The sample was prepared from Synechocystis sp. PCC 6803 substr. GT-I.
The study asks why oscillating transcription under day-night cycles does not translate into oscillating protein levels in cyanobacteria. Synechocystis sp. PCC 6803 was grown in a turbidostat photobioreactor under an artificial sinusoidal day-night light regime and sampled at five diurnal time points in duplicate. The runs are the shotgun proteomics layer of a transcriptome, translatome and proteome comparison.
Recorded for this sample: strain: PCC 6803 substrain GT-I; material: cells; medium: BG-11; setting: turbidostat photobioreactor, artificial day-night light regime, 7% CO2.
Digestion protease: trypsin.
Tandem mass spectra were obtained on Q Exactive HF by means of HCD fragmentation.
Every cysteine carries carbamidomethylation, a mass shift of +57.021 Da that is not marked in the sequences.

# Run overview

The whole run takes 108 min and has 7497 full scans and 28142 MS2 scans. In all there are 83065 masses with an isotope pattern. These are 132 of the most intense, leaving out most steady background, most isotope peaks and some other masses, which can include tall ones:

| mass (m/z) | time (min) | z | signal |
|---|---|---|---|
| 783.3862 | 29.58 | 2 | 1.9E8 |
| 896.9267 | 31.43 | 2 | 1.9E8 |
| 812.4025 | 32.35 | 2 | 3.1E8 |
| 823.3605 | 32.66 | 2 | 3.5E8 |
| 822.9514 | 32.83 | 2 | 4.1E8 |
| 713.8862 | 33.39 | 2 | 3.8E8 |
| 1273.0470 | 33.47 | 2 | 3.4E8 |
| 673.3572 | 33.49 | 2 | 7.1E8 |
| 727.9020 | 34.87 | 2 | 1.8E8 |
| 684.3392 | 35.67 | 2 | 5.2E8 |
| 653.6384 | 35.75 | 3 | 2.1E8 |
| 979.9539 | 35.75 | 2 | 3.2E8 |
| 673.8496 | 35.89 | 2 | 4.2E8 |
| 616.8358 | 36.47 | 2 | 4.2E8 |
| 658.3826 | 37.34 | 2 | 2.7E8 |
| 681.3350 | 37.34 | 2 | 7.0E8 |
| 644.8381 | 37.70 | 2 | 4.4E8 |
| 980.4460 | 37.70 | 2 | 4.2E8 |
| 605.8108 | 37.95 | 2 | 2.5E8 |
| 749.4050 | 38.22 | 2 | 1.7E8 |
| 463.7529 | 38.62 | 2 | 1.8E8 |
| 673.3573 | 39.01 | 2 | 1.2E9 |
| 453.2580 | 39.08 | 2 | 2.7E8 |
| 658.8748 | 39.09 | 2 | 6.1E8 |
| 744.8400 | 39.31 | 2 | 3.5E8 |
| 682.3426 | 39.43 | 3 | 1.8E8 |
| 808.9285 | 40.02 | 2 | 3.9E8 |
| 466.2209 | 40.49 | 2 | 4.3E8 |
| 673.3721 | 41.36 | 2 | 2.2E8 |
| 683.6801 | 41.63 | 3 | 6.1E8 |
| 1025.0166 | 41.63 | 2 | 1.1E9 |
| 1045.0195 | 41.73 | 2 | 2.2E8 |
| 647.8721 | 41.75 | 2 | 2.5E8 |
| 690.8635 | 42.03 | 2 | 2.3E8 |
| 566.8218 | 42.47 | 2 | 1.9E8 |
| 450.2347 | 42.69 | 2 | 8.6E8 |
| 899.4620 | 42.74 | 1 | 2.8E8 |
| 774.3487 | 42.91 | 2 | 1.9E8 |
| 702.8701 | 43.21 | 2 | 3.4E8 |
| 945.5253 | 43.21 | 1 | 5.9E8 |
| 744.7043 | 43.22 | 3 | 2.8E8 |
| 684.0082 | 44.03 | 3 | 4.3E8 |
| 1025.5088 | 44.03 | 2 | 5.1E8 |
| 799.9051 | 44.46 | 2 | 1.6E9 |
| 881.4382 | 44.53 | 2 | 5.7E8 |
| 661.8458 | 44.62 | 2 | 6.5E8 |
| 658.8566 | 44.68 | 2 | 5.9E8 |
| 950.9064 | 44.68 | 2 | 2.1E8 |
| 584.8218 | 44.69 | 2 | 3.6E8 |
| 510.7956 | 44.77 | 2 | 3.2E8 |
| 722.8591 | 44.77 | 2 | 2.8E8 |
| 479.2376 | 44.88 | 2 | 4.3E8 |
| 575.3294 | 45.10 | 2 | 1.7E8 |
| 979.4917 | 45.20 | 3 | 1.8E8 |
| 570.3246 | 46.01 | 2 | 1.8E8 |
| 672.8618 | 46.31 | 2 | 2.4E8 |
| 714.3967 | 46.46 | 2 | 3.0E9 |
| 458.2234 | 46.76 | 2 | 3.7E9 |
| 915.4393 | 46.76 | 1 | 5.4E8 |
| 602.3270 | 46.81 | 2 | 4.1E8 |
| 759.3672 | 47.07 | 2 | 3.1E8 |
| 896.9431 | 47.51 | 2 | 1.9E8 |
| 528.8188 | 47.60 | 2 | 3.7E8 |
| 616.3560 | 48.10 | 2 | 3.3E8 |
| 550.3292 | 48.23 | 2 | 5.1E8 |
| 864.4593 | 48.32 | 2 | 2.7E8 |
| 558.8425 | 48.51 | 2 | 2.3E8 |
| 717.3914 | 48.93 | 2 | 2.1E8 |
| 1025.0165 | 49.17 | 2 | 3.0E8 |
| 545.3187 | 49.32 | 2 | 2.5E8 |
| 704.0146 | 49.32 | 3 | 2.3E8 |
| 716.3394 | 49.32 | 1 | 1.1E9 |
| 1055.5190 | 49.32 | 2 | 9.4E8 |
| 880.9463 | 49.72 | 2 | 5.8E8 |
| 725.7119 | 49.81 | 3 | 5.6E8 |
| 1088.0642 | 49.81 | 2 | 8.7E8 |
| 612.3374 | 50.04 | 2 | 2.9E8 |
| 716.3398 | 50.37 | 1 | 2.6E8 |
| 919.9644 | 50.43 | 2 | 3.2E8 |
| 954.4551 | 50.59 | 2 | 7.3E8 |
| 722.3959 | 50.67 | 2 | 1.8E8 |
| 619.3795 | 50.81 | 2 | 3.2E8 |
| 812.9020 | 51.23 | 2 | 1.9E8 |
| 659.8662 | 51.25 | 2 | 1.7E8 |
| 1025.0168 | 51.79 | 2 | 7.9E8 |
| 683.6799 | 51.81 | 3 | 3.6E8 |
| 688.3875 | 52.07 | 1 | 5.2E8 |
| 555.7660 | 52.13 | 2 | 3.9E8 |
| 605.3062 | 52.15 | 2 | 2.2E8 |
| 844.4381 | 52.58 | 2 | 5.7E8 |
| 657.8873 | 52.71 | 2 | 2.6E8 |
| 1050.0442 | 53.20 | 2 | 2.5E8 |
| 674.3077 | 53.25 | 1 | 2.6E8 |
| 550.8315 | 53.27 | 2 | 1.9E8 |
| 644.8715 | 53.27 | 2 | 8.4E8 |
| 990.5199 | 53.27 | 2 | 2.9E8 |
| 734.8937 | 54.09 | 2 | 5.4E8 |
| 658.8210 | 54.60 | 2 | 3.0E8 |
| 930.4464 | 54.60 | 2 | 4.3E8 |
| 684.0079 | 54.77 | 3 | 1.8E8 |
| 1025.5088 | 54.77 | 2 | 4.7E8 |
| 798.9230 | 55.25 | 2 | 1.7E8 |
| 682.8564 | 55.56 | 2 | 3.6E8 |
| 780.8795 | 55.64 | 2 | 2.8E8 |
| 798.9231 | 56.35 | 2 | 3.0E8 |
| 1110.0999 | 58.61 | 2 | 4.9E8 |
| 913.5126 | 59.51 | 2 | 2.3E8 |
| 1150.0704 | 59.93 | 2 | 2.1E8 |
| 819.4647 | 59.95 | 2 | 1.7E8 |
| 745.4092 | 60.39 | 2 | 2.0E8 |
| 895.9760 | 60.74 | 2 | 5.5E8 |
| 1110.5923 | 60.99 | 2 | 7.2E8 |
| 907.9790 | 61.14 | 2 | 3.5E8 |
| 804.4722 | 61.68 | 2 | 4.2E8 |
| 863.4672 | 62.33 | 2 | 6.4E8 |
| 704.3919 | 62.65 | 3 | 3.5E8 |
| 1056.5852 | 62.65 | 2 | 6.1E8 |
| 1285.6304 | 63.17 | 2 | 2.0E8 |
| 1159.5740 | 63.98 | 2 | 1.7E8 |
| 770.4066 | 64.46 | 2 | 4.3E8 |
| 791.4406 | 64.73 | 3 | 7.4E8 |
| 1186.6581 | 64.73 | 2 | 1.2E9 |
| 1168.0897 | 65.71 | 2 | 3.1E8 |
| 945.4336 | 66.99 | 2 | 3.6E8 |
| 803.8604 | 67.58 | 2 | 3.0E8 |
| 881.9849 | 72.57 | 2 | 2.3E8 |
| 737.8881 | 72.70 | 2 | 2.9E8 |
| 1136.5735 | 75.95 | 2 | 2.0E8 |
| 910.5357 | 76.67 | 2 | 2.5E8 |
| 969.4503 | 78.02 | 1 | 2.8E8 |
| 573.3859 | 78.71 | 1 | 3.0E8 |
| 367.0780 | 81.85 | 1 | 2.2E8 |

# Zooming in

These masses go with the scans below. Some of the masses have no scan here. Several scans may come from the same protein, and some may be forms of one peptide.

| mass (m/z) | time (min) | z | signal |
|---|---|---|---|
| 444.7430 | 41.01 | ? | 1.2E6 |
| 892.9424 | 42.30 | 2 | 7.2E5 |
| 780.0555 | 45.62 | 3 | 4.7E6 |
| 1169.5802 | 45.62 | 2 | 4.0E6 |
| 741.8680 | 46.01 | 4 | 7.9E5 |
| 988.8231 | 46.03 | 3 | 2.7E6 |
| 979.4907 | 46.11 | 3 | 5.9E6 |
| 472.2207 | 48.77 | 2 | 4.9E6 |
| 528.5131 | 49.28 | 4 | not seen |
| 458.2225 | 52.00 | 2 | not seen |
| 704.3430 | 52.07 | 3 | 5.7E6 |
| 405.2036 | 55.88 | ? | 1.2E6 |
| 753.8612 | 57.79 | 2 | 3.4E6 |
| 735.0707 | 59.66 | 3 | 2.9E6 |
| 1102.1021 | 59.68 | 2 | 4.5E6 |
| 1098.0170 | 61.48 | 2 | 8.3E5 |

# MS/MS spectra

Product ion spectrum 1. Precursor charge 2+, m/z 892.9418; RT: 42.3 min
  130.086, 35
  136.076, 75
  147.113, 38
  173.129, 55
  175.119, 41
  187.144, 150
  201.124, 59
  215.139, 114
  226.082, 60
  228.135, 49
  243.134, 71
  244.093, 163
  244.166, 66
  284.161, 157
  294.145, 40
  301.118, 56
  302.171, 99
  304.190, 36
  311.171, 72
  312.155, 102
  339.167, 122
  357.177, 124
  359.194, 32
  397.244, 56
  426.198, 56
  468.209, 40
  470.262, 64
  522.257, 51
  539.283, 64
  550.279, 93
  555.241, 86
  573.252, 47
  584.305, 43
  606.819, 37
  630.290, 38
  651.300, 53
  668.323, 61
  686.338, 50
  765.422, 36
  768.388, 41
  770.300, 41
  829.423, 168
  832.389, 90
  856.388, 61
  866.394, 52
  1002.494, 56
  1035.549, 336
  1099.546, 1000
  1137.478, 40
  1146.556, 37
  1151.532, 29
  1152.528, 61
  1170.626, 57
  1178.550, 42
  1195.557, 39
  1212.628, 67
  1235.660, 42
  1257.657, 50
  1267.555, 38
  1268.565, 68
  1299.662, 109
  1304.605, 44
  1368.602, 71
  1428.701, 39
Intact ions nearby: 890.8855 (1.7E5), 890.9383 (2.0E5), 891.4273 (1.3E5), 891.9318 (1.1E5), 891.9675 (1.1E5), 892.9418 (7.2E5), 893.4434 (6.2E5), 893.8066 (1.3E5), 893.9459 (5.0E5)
Marked peaks: y1-NH3 130.086, y1 147.113, internal SL-CO 173.129, internal IT-CO 187.144, internal SL 201.124, internal IT 215.139, b2-H2O 226.082, internal NL 228.135, internal LE 243.134, b2 244.093, y2 244.166, b3-H2O 339.167, b3 357.177, b4-H2O 468.209, y4 470.262, y10 2+ 550.279, b5-H2O 555.241, b5 573.252, y5 584.305, y11 2+ 606.819, internal PGITM[+15.9949]N 630.290, b6-H2O 668.323, b6 686.338, y7-CH4SO 768.388, y7 832.389, y9 1002.494, y10-CH4SO 1035.549, y10 1099.546, y11 1212.628, y12-CH4SO 1235.660, y12 1299.662, y13 1428.701
Call: ENLESLPGITM[+15.9949]NPEPK
Reliability: 99%

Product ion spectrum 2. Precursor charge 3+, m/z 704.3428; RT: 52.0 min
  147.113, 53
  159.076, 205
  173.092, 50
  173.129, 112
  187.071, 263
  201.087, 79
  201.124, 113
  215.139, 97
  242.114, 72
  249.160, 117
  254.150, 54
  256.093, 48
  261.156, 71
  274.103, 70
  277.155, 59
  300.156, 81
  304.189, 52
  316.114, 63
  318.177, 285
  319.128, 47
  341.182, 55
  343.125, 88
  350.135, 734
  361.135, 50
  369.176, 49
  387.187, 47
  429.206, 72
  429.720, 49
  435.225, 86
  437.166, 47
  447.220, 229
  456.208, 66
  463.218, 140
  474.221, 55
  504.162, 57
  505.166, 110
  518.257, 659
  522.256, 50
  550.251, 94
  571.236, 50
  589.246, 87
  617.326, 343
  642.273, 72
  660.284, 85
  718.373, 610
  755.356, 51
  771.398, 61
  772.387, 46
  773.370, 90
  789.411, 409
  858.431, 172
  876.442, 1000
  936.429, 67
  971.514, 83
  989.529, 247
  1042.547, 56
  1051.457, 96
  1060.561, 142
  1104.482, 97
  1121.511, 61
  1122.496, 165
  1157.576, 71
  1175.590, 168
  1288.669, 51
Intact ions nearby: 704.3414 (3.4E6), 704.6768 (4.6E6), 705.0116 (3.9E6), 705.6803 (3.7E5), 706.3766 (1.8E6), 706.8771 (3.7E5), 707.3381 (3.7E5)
Marked peaks: y1 147.113, a2 159.076, internal AT 173.092, internal LS-CO 173.129, b2 187.071, internal AE 201.087, internal LS 201.124, internal YL-CO 249.160, internal GSQ[+0.9840]-H2O 256.093, y2 261.156, internal GSQ[+0.9840] 274.103, internal YL 277.155, internal LDA 300.156, y3 318.177, b3 350.135, internal SGSQ[+0.9840] 361.135, internal GSQ[+0.9840]L 387.187, y4-H2O 429.206, y9-H2O 2+ 429.720, a4 435.225, y4 447.220, b4 463.218, y5 518.257, a5 522.256, b5 550.251, y6 617.326, y7 718.373, y8-H2O 771.398, y8-NH3 772.387, y8 789.411, y9-H2O 858.431, y9 876.442, b9 936.429, y10-H2O 971.514, y10 989.529, y11-H2O 1042.547, b10 1051.457, y11 1060.561, b11-H2O 1104.482, b11 1122.496, y12-H2O 1157.576, y12 1175.590, y13 1288.669
Call: GEYLSGSQ[+0.9840]LDALSATVAEGNK
Reliability: 95%

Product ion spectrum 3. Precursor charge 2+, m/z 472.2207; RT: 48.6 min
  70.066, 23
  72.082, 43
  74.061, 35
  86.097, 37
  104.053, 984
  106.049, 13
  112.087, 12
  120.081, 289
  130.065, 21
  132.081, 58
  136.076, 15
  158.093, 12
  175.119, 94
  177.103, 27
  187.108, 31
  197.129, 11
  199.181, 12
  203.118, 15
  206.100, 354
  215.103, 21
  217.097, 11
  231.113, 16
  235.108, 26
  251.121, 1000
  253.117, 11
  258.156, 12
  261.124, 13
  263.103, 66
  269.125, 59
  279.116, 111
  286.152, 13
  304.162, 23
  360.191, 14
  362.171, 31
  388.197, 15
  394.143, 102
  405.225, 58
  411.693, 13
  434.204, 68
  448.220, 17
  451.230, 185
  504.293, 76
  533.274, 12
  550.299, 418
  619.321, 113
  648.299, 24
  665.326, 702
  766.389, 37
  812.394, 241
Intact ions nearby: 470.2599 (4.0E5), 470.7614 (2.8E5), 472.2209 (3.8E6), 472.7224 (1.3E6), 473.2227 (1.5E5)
Marked peaks: imm(V) 72.082, imm(M) 104.053, imm(R-NH3) 112.087, imm(F) 120.081, y1-NH3 158.093, y1 175.119, internal DV-CO 187.108, internal DV 215.103, internal FD-CO 235.108, a2 251.121, internal FD 263.103, b2 279.116, y2-H2O 286.152, y2 304.162, internal FDV 362.171, b3 394.143, y3-NH3 434.204, y3 451.230, y4-NH3 533.274, y4 550.299, y5-NH3 648.299, y5 665.326, y6 812.394
Call: MFDVFT[+27.9949]R
Reliability: 90%

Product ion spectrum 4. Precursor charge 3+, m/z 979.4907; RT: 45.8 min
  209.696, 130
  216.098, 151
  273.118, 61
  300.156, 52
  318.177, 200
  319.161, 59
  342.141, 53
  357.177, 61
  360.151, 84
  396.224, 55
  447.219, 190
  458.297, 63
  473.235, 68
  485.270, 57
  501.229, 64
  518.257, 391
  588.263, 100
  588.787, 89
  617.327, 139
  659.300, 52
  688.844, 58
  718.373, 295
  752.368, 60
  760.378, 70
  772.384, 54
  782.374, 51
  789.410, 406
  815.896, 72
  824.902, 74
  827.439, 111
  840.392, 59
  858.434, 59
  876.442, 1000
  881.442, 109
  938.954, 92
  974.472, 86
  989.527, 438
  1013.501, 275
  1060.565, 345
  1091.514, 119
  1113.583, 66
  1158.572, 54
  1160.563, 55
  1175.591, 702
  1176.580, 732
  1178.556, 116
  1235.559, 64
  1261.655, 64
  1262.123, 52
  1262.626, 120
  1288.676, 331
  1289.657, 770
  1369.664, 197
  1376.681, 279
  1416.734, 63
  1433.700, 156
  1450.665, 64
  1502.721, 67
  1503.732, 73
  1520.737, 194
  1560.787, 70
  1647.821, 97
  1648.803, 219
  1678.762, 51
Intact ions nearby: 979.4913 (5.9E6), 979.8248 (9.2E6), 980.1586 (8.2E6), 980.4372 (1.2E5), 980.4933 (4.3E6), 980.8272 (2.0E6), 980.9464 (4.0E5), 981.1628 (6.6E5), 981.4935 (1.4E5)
Against scan 2, this peptide measures about 825.44 Da heavier. Shared peaks include that scan's y6, y7, y8, y9, y10, y11, y12 and y13.
Marked peaks: internal SQ 216.098, internal GSQ 273.118, internal LDA 300.156, y3 318.177, internal QLD 357.177, internal SGSQ 360.151, b4-H2O 396.224, y4 447.219, b5 485.270, y5-NH3 501.229, y5 518.257, b11 2+ 588.787, y6 617.327, b13 2+ 688.844, y7 718.373, y8-NH3 772.384, y8 789.410, b16-H2O 2+ 815.896, b16 2+ 824.902, b8 827.439, y9-H2O 858.434, y9 876.442, b17 2+ 881.442, b18 2+ 938.954, b19 2+ 974.472, y10 989.527, b10 1013.501, y11 1060.565, y12 1175.591, a12 1261.655, y25 2+ 1262.123, y25 2+ iso1 1262.626, y13 1288.676, b12 1289.657, y27 2+ 1369.664, b13 1376.681, y14 1416.734, b14 1433.700, b15-H2O 1502.721, b15-H2O iso1 1503.732, b15 1520.737, y16 1560.787, y17 1647.821, b16 1648.803
Call: VVSQADARGEYLSGSQLDALSATVAEGNK
Reliability: 99%

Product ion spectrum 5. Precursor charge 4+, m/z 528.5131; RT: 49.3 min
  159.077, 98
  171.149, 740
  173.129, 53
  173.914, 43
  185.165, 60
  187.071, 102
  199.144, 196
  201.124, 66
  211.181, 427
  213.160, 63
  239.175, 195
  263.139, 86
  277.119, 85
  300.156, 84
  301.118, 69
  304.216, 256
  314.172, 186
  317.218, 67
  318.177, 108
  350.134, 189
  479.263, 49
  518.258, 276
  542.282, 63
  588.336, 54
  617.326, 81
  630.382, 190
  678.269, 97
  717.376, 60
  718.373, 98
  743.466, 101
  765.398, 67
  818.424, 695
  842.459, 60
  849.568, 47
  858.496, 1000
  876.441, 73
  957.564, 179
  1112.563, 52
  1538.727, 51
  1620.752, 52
Marked peaks: a2 159.077, b2 187.071, y3 318.177, b3 350.134, y5 518.258, y6 617.326, y7 718.373, y9 876.441
Call: GEYLSGSQLDALSATVAEGNK as its M+1 isotope
Reliability: 90%

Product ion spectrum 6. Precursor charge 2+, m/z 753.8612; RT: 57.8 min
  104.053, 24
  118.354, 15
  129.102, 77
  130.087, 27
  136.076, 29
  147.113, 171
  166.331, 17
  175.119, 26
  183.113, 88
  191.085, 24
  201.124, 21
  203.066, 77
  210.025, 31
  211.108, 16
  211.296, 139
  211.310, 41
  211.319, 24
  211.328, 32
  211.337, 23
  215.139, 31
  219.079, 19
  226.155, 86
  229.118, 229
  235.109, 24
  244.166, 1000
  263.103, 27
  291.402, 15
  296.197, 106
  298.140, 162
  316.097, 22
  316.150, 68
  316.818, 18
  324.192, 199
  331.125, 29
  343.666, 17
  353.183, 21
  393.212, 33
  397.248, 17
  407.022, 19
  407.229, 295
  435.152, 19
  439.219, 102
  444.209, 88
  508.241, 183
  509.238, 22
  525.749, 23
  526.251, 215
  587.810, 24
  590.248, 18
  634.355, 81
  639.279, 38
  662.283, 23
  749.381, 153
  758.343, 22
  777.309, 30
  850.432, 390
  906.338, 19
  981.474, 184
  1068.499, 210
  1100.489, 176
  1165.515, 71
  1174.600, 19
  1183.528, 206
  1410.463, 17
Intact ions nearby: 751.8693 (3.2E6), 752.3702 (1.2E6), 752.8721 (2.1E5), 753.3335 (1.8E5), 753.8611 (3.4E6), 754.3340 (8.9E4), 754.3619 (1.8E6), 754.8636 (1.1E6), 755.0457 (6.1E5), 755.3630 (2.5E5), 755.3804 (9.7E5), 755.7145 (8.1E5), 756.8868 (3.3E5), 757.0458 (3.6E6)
Marked peaks: imm(M) 104.053, y1-H2O 129.102, y1-NH3 130.087, imm(Y) 136.076, y1 147.113, a2 183.113, internal SM-CO 191.085, internal ID-CO 201.124, internal DS 203.066, b2 211.108, internal SM 219.079, y2-H2O 226.155, internal ID 229.118, y2 244.166, a3 296.197, internal IDS-H2O 298.140, internal IDS 316.150, b3 324.192, internal TDN 331.125, y3 407.229, internal DSMT 435.152, b4 439.219, internal TDNL 444.209, b5-H2O 508.241, y9-H2O 2+ 525.749, b5 526.251, y5 634.355, b6-H2O 639.279, y6 749.381, b7 758.343, y7 850.432, y8 981.474, y9 1068.499, b10 1100.489, y10-H2O 1165.515, y10 1183.528
Call: [-17.0265]-QVIDSMTDNLYPK
Reliability: 99%

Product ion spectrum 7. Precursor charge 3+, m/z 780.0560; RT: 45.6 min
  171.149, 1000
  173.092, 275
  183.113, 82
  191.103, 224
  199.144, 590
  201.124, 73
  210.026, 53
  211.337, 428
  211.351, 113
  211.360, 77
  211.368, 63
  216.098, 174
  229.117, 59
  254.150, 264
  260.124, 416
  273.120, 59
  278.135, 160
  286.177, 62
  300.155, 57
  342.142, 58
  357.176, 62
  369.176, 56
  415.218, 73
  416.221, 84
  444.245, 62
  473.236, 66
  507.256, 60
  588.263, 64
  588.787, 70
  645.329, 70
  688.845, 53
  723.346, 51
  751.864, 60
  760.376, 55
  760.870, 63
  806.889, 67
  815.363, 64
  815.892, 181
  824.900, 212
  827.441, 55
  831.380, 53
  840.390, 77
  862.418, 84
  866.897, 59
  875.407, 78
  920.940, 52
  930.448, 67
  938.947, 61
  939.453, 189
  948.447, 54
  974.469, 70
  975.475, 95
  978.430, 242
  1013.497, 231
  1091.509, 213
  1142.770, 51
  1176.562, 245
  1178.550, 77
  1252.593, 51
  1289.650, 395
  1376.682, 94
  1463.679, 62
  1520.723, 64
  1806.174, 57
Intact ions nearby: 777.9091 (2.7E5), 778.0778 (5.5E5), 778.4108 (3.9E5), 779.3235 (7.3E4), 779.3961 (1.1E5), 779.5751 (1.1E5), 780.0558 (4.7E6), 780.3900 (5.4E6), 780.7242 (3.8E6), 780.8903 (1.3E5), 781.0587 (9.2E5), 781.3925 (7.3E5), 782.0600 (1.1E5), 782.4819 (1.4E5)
Relative to scan 4, the neutral mass is about 598.30 Da lighter. The peaks in common include scan 4's b11 2+, b12, b13, b13 2+, b15, b16 2+, b18 2+ and b19 2+. Moved by the same mass: scan 4's y8 to 191.103 (y2 here), y9 to 278.135 (y3 here).
Marked peaks: a2 171.149, y2-H2O 173.092, internal LS-H2O 183.113, y2 191.103, b2 199.144, internal LS 201.124, internal SQ 216.098, internal LD 229.117, y3-H2O 260.124, internal GSQ 273.120, y3 278.135, b3 286.177, internal LDA 300.155, internal QLD 357.176, y5-H2O 444.245, b10 2+ 507.256, b11 2+ 588.787, b12 2+ 645.329, b13 2+ 688.845, b15-H2O 2+ 751.864, b15 2+ 760.870, b16-H2O 2+ 815.892, b16 2+ 824.900, b8 827.441, b18-NH3 2+ 930.448, b18 2+ 938.947, b19 2+ 974.469, b10 1013.497, b11 1176.562, b12 1289.650, b13 1376.682, b15 1520.723
Call: VVSQADARGEYLSGSQLDALSAT
Reliability: 99%

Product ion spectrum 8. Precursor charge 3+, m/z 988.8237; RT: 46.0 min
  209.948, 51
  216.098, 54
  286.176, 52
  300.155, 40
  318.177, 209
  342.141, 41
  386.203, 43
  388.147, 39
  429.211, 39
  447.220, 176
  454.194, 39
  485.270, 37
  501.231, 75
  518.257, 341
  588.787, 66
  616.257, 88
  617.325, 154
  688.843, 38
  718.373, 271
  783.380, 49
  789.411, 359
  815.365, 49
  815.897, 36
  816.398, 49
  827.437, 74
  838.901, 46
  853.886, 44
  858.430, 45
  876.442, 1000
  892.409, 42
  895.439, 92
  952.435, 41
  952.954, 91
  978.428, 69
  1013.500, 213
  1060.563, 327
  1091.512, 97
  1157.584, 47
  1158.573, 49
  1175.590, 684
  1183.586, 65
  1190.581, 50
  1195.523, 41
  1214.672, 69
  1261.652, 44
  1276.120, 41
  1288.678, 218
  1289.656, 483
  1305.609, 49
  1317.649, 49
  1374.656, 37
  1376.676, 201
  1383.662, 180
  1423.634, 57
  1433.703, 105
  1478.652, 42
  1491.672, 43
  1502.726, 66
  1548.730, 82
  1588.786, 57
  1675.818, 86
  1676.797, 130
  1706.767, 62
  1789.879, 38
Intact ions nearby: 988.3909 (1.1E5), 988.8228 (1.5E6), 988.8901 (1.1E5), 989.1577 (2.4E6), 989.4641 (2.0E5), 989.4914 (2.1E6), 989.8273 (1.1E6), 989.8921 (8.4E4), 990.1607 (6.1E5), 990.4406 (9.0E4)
Relative to scan 4, this peptide measures about 28.00 Da heavier. The peaks in common include that scan's y5, y6, y7, y8, y9, y11, y12 and y13. Shifted by that mass, divided by the ion's charge: scan 4's b15 to 1548.730, b16 to 1676.797, b16 2+ to 838.901, b17 2+ to 895.439, b18 2+ to 952.954.
Marked peaks: internal SQ 216.098, b3 286.176, internal LDA 300.155, y3 318.177, y8-H2O 2+ 386.203, internal SGS[+27.9949]Q 388.147, y4-H2O 429.211, y4 447.220, b5 485.270, y5-NH3 501.231, y5 518.257, b11 2+ 588.787, y6 617.325, b13 2+ 688.843, y7 718.373, y8 789.411, b8 827.437, b16 2+ 838.901, y9-H2O 858.430, y9 876.442, b17 2+ 895.439, b18 2+ 952.954, b10 1013.500, y11 1060.563, y12-H2O 1157.584, y12 1175.590, a12 1261.652, y25 2+ 1276.120, y13 1288.678, b12 1289.656, y27-H2O 2+ 1374.656, b13 1376.676, y27 2+ 1383.662, b14 1433.703, b15 1548.730, y16 1588.786, y17 1675.818, b16 1676.797, b17 1789.879
Call: VVSQADARGEYLSGS[+27.9949]QLDALSATVAEGNK
Reliability: 90%

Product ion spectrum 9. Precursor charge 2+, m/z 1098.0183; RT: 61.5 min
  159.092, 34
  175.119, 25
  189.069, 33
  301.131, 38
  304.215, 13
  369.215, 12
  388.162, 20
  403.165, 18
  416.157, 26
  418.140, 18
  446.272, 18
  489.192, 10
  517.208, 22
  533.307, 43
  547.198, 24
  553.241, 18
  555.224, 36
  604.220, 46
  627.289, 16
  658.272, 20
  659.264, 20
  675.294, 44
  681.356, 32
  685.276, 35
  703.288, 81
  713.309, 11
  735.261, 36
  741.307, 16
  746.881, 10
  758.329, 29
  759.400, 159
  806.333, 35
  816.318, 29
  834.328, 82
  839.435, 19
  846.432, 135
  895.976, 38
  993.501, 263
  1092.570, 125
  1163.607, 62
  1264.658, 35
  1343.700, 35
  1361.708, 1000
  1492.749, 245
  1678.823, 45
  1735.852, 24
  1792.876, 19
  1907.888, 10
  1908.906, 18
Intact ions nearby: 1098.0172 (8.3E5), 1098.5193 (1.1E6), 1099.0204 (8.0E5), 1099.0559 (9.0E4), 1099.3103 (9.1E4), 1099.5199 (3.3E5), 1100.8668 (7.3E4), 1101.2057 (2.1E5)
Marked peaks: imm(W) 159.092, y1 175.119, b2 189.069, internal GGW 301.131, internal PTAV 369.215, b4 403.165, internal N[+0.9840]GGW 416.157, y4 446.272, b6 517.208, y5 533.307, a7 675.294, y13 2+ 681.356, b7-H2O 685.276, b7 703.288, y14 2+ 746.881, y7 759.400, a8 806.333, b8-H2O 816.318, b8 834.328, y8 846.432, y9 993.501, y10 1092.570, y11 1163.607, y12 1264.658, y13-H2O 1343.700, y13 1361.708, y14 1492.749, y15 1678.823, y16 1735.852, y17 1792.876, y18 1907.888, y18 iso1 1908.906
Call: GMVN[+0.9840]GGWMPTAVFSPESGITR
Reliability: 98%

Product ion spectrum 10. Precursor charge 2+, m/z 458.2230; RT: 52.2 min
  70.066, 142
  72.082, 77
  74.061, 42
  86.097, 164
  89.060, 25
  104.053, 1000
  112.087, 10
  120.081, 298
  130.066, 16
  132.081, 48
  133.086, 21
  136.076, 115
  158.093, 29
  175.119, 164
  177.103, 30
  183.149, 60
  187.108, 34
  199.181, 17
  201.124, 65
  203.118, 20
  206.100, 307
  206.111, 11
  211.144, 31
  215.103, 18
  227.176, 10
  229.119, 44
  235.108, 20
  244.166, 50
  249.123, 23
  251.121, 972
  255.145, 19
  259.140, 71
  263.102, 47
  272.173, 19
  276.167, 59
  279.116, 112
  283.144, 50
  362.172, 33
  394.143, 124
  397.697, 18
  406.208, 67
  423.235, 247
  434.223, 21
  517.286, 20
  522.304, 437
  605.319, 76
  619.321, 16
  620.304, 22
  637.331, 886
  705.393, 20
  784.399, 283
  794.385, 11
Against scan 3, this peptide measures about 28.00 Da lighter. Shared peaks include scan 3's b2, b3 and y1. Shifted by that mass: scan 3's y2 to 276.167, y3 to 423.235, y4 to 522.304, y5 to 637.331, y6 to 784.399.
Marked peaks: imm(V) 72.082, imm(T) 74.061, imm(M) 104.053, imm(R-NH3) 112.087, imm(F) 120.081, y1-NH3 158.093, y1 175.119, internal DV-CO 187.108, internal DV 215.103, internal FD-CO 235.108, internal FT 249.123, a2 251.121, y2-NH3 259.140, internal FD 263.102, y2 276.167, b2 279.116, internal FDV 362.172, b3 394.143, y3-NH3 406.208, y3 423.235, y4 522.304, y5-H2O 619.321, y5-NH3 620.304, y5 637.331, y6 784.399
Call: MFDVFTR
Reliability: 99%

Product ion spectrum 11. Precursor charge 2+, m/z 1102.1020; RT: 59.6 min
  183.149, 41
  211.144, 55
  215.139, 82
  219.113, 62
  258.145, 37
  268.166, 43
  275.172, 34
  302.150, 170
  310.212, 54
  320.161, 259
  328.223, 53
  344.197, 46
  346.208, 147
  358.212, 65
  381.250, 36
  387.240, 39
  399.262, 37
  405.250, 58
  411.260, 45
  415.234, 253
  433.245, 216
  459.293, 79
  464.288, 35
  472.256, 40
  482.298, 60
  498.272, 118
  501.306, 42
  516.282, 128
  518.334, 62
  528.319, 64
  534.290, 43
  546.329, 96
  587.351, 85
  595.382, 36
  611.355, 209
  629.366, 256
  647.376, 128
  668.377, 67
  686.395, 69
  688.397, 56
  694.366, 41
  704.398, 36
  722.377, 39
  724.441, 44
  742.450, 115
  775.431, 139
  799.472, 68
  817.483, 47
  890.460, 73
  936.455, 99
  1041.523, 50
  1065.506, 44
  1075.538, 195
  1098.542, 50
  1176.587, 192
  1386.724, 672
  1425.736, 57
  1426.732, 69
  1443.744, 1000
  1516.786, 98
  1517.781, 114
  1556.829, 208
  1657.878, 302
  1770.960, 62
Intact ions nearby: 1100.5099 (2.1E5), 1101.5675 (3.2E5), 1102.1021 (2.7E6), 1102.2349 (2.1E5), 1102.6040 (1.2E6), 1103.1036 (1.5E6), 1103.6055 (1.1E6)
Marked peaks: internal PI-CO 183.149, internal PI 211.144, internal TL 215.139, b2 219.113, y2-NH3 258.145, internal LGP 268.166, y2 275.172, b3-H2O 302.150, internal TLI-H2O 310.212, b3 320.161, internal TLI 328.223, y3 346.208, internal LGPI 381.250, a4 405.250, b4-H2O 415.234, b4 433.245, y4 459.293, a5 518.334, b5-H2O 528.319, b5 546.329, y6 587.351, b6-H2O 629.366, b6 647.376, y7 688.397, y15 2+ 722.377, b7-H2O 742.450, y8 775.431, b8-H2O 799.472, b8 817.483, y9 890.460, y11 1075.538, y12 1176.587, y14 1386.724, y15-H2O 1425.736, y15-H2O iso1 1426.732, y15 1443.744, y16 1556.829, y17 1657.878, y18 1770.960
Call: AFTLITLGPITGQDSTGAIAQK
Reliability: 99%

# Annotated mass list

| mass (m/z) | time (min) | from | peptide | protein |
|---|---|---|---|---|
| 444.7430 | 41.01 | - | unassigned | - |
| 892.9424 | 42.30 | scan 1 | ENLESLPGITM[+15.9949]NPEPK | rfbE |
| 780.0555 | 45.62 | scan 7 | VVSQADARGEYLSGSQLDALSAT | cpcB |
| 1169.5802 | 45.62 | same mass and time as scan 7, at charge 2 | VVSQADARGEYLSGSQLDALSAT | cpcB |
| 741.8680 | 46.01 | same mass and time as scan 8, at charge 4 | VVSQADARGEYLSGS[+27.9949]QLDALSATVAEGNK | cpcB |
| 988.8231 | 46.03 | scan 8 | VVSQADARGEYLSGS[+27.9949]QLDALSATVAEGNK | cpcB |
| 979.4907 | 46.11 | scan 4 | VVSQADARGEYLSGSQLDALSATVAEGNK | cpcB |
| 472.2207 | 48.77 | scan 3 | MFDVFT[+27.9949]R | cpcB |
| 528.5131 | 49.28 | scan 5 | GEYLSGSQLDALSATVAEGNK as its M+1 isotope | cpcB |
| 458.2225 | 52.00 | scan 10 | MFDVFTR | cpcB |
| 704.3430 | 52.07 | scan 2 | GEYLSGSQ[+0.9840]LDALSATVAEGNK | cpcB |
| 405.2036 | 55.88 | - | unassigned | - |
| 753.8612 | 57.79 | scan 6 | [-17.0265]-QVIDSMTDNLYPK | rfbE |
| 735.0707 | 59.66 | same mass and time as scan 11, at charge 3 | AFTLITLGPITGQDSTGAIAQK | Slr1406 protein (P73592) |
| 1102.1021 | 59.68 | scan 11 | AFTLITLGPITGQDSTGAIAQK | Slr1406 protein (P73592) |
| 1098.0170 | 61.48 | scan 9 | GMVN[+0.9840]GGWMPTAVFSPESGITR | rfbE |

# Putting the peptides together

- Scans 1, 6 and 9: 3 peptides of Perosamine synthetase (rfbE, P72893). These scans cover residues 264-300 and 359-371 of its 378 residues.
- Scans 2, 3, 4, 5, 7, 8 and 10: 4 peptides of C-phycocyanin beta subunit (cpcB, Q54714). These scans cover residues 1-36 of its 172 residues.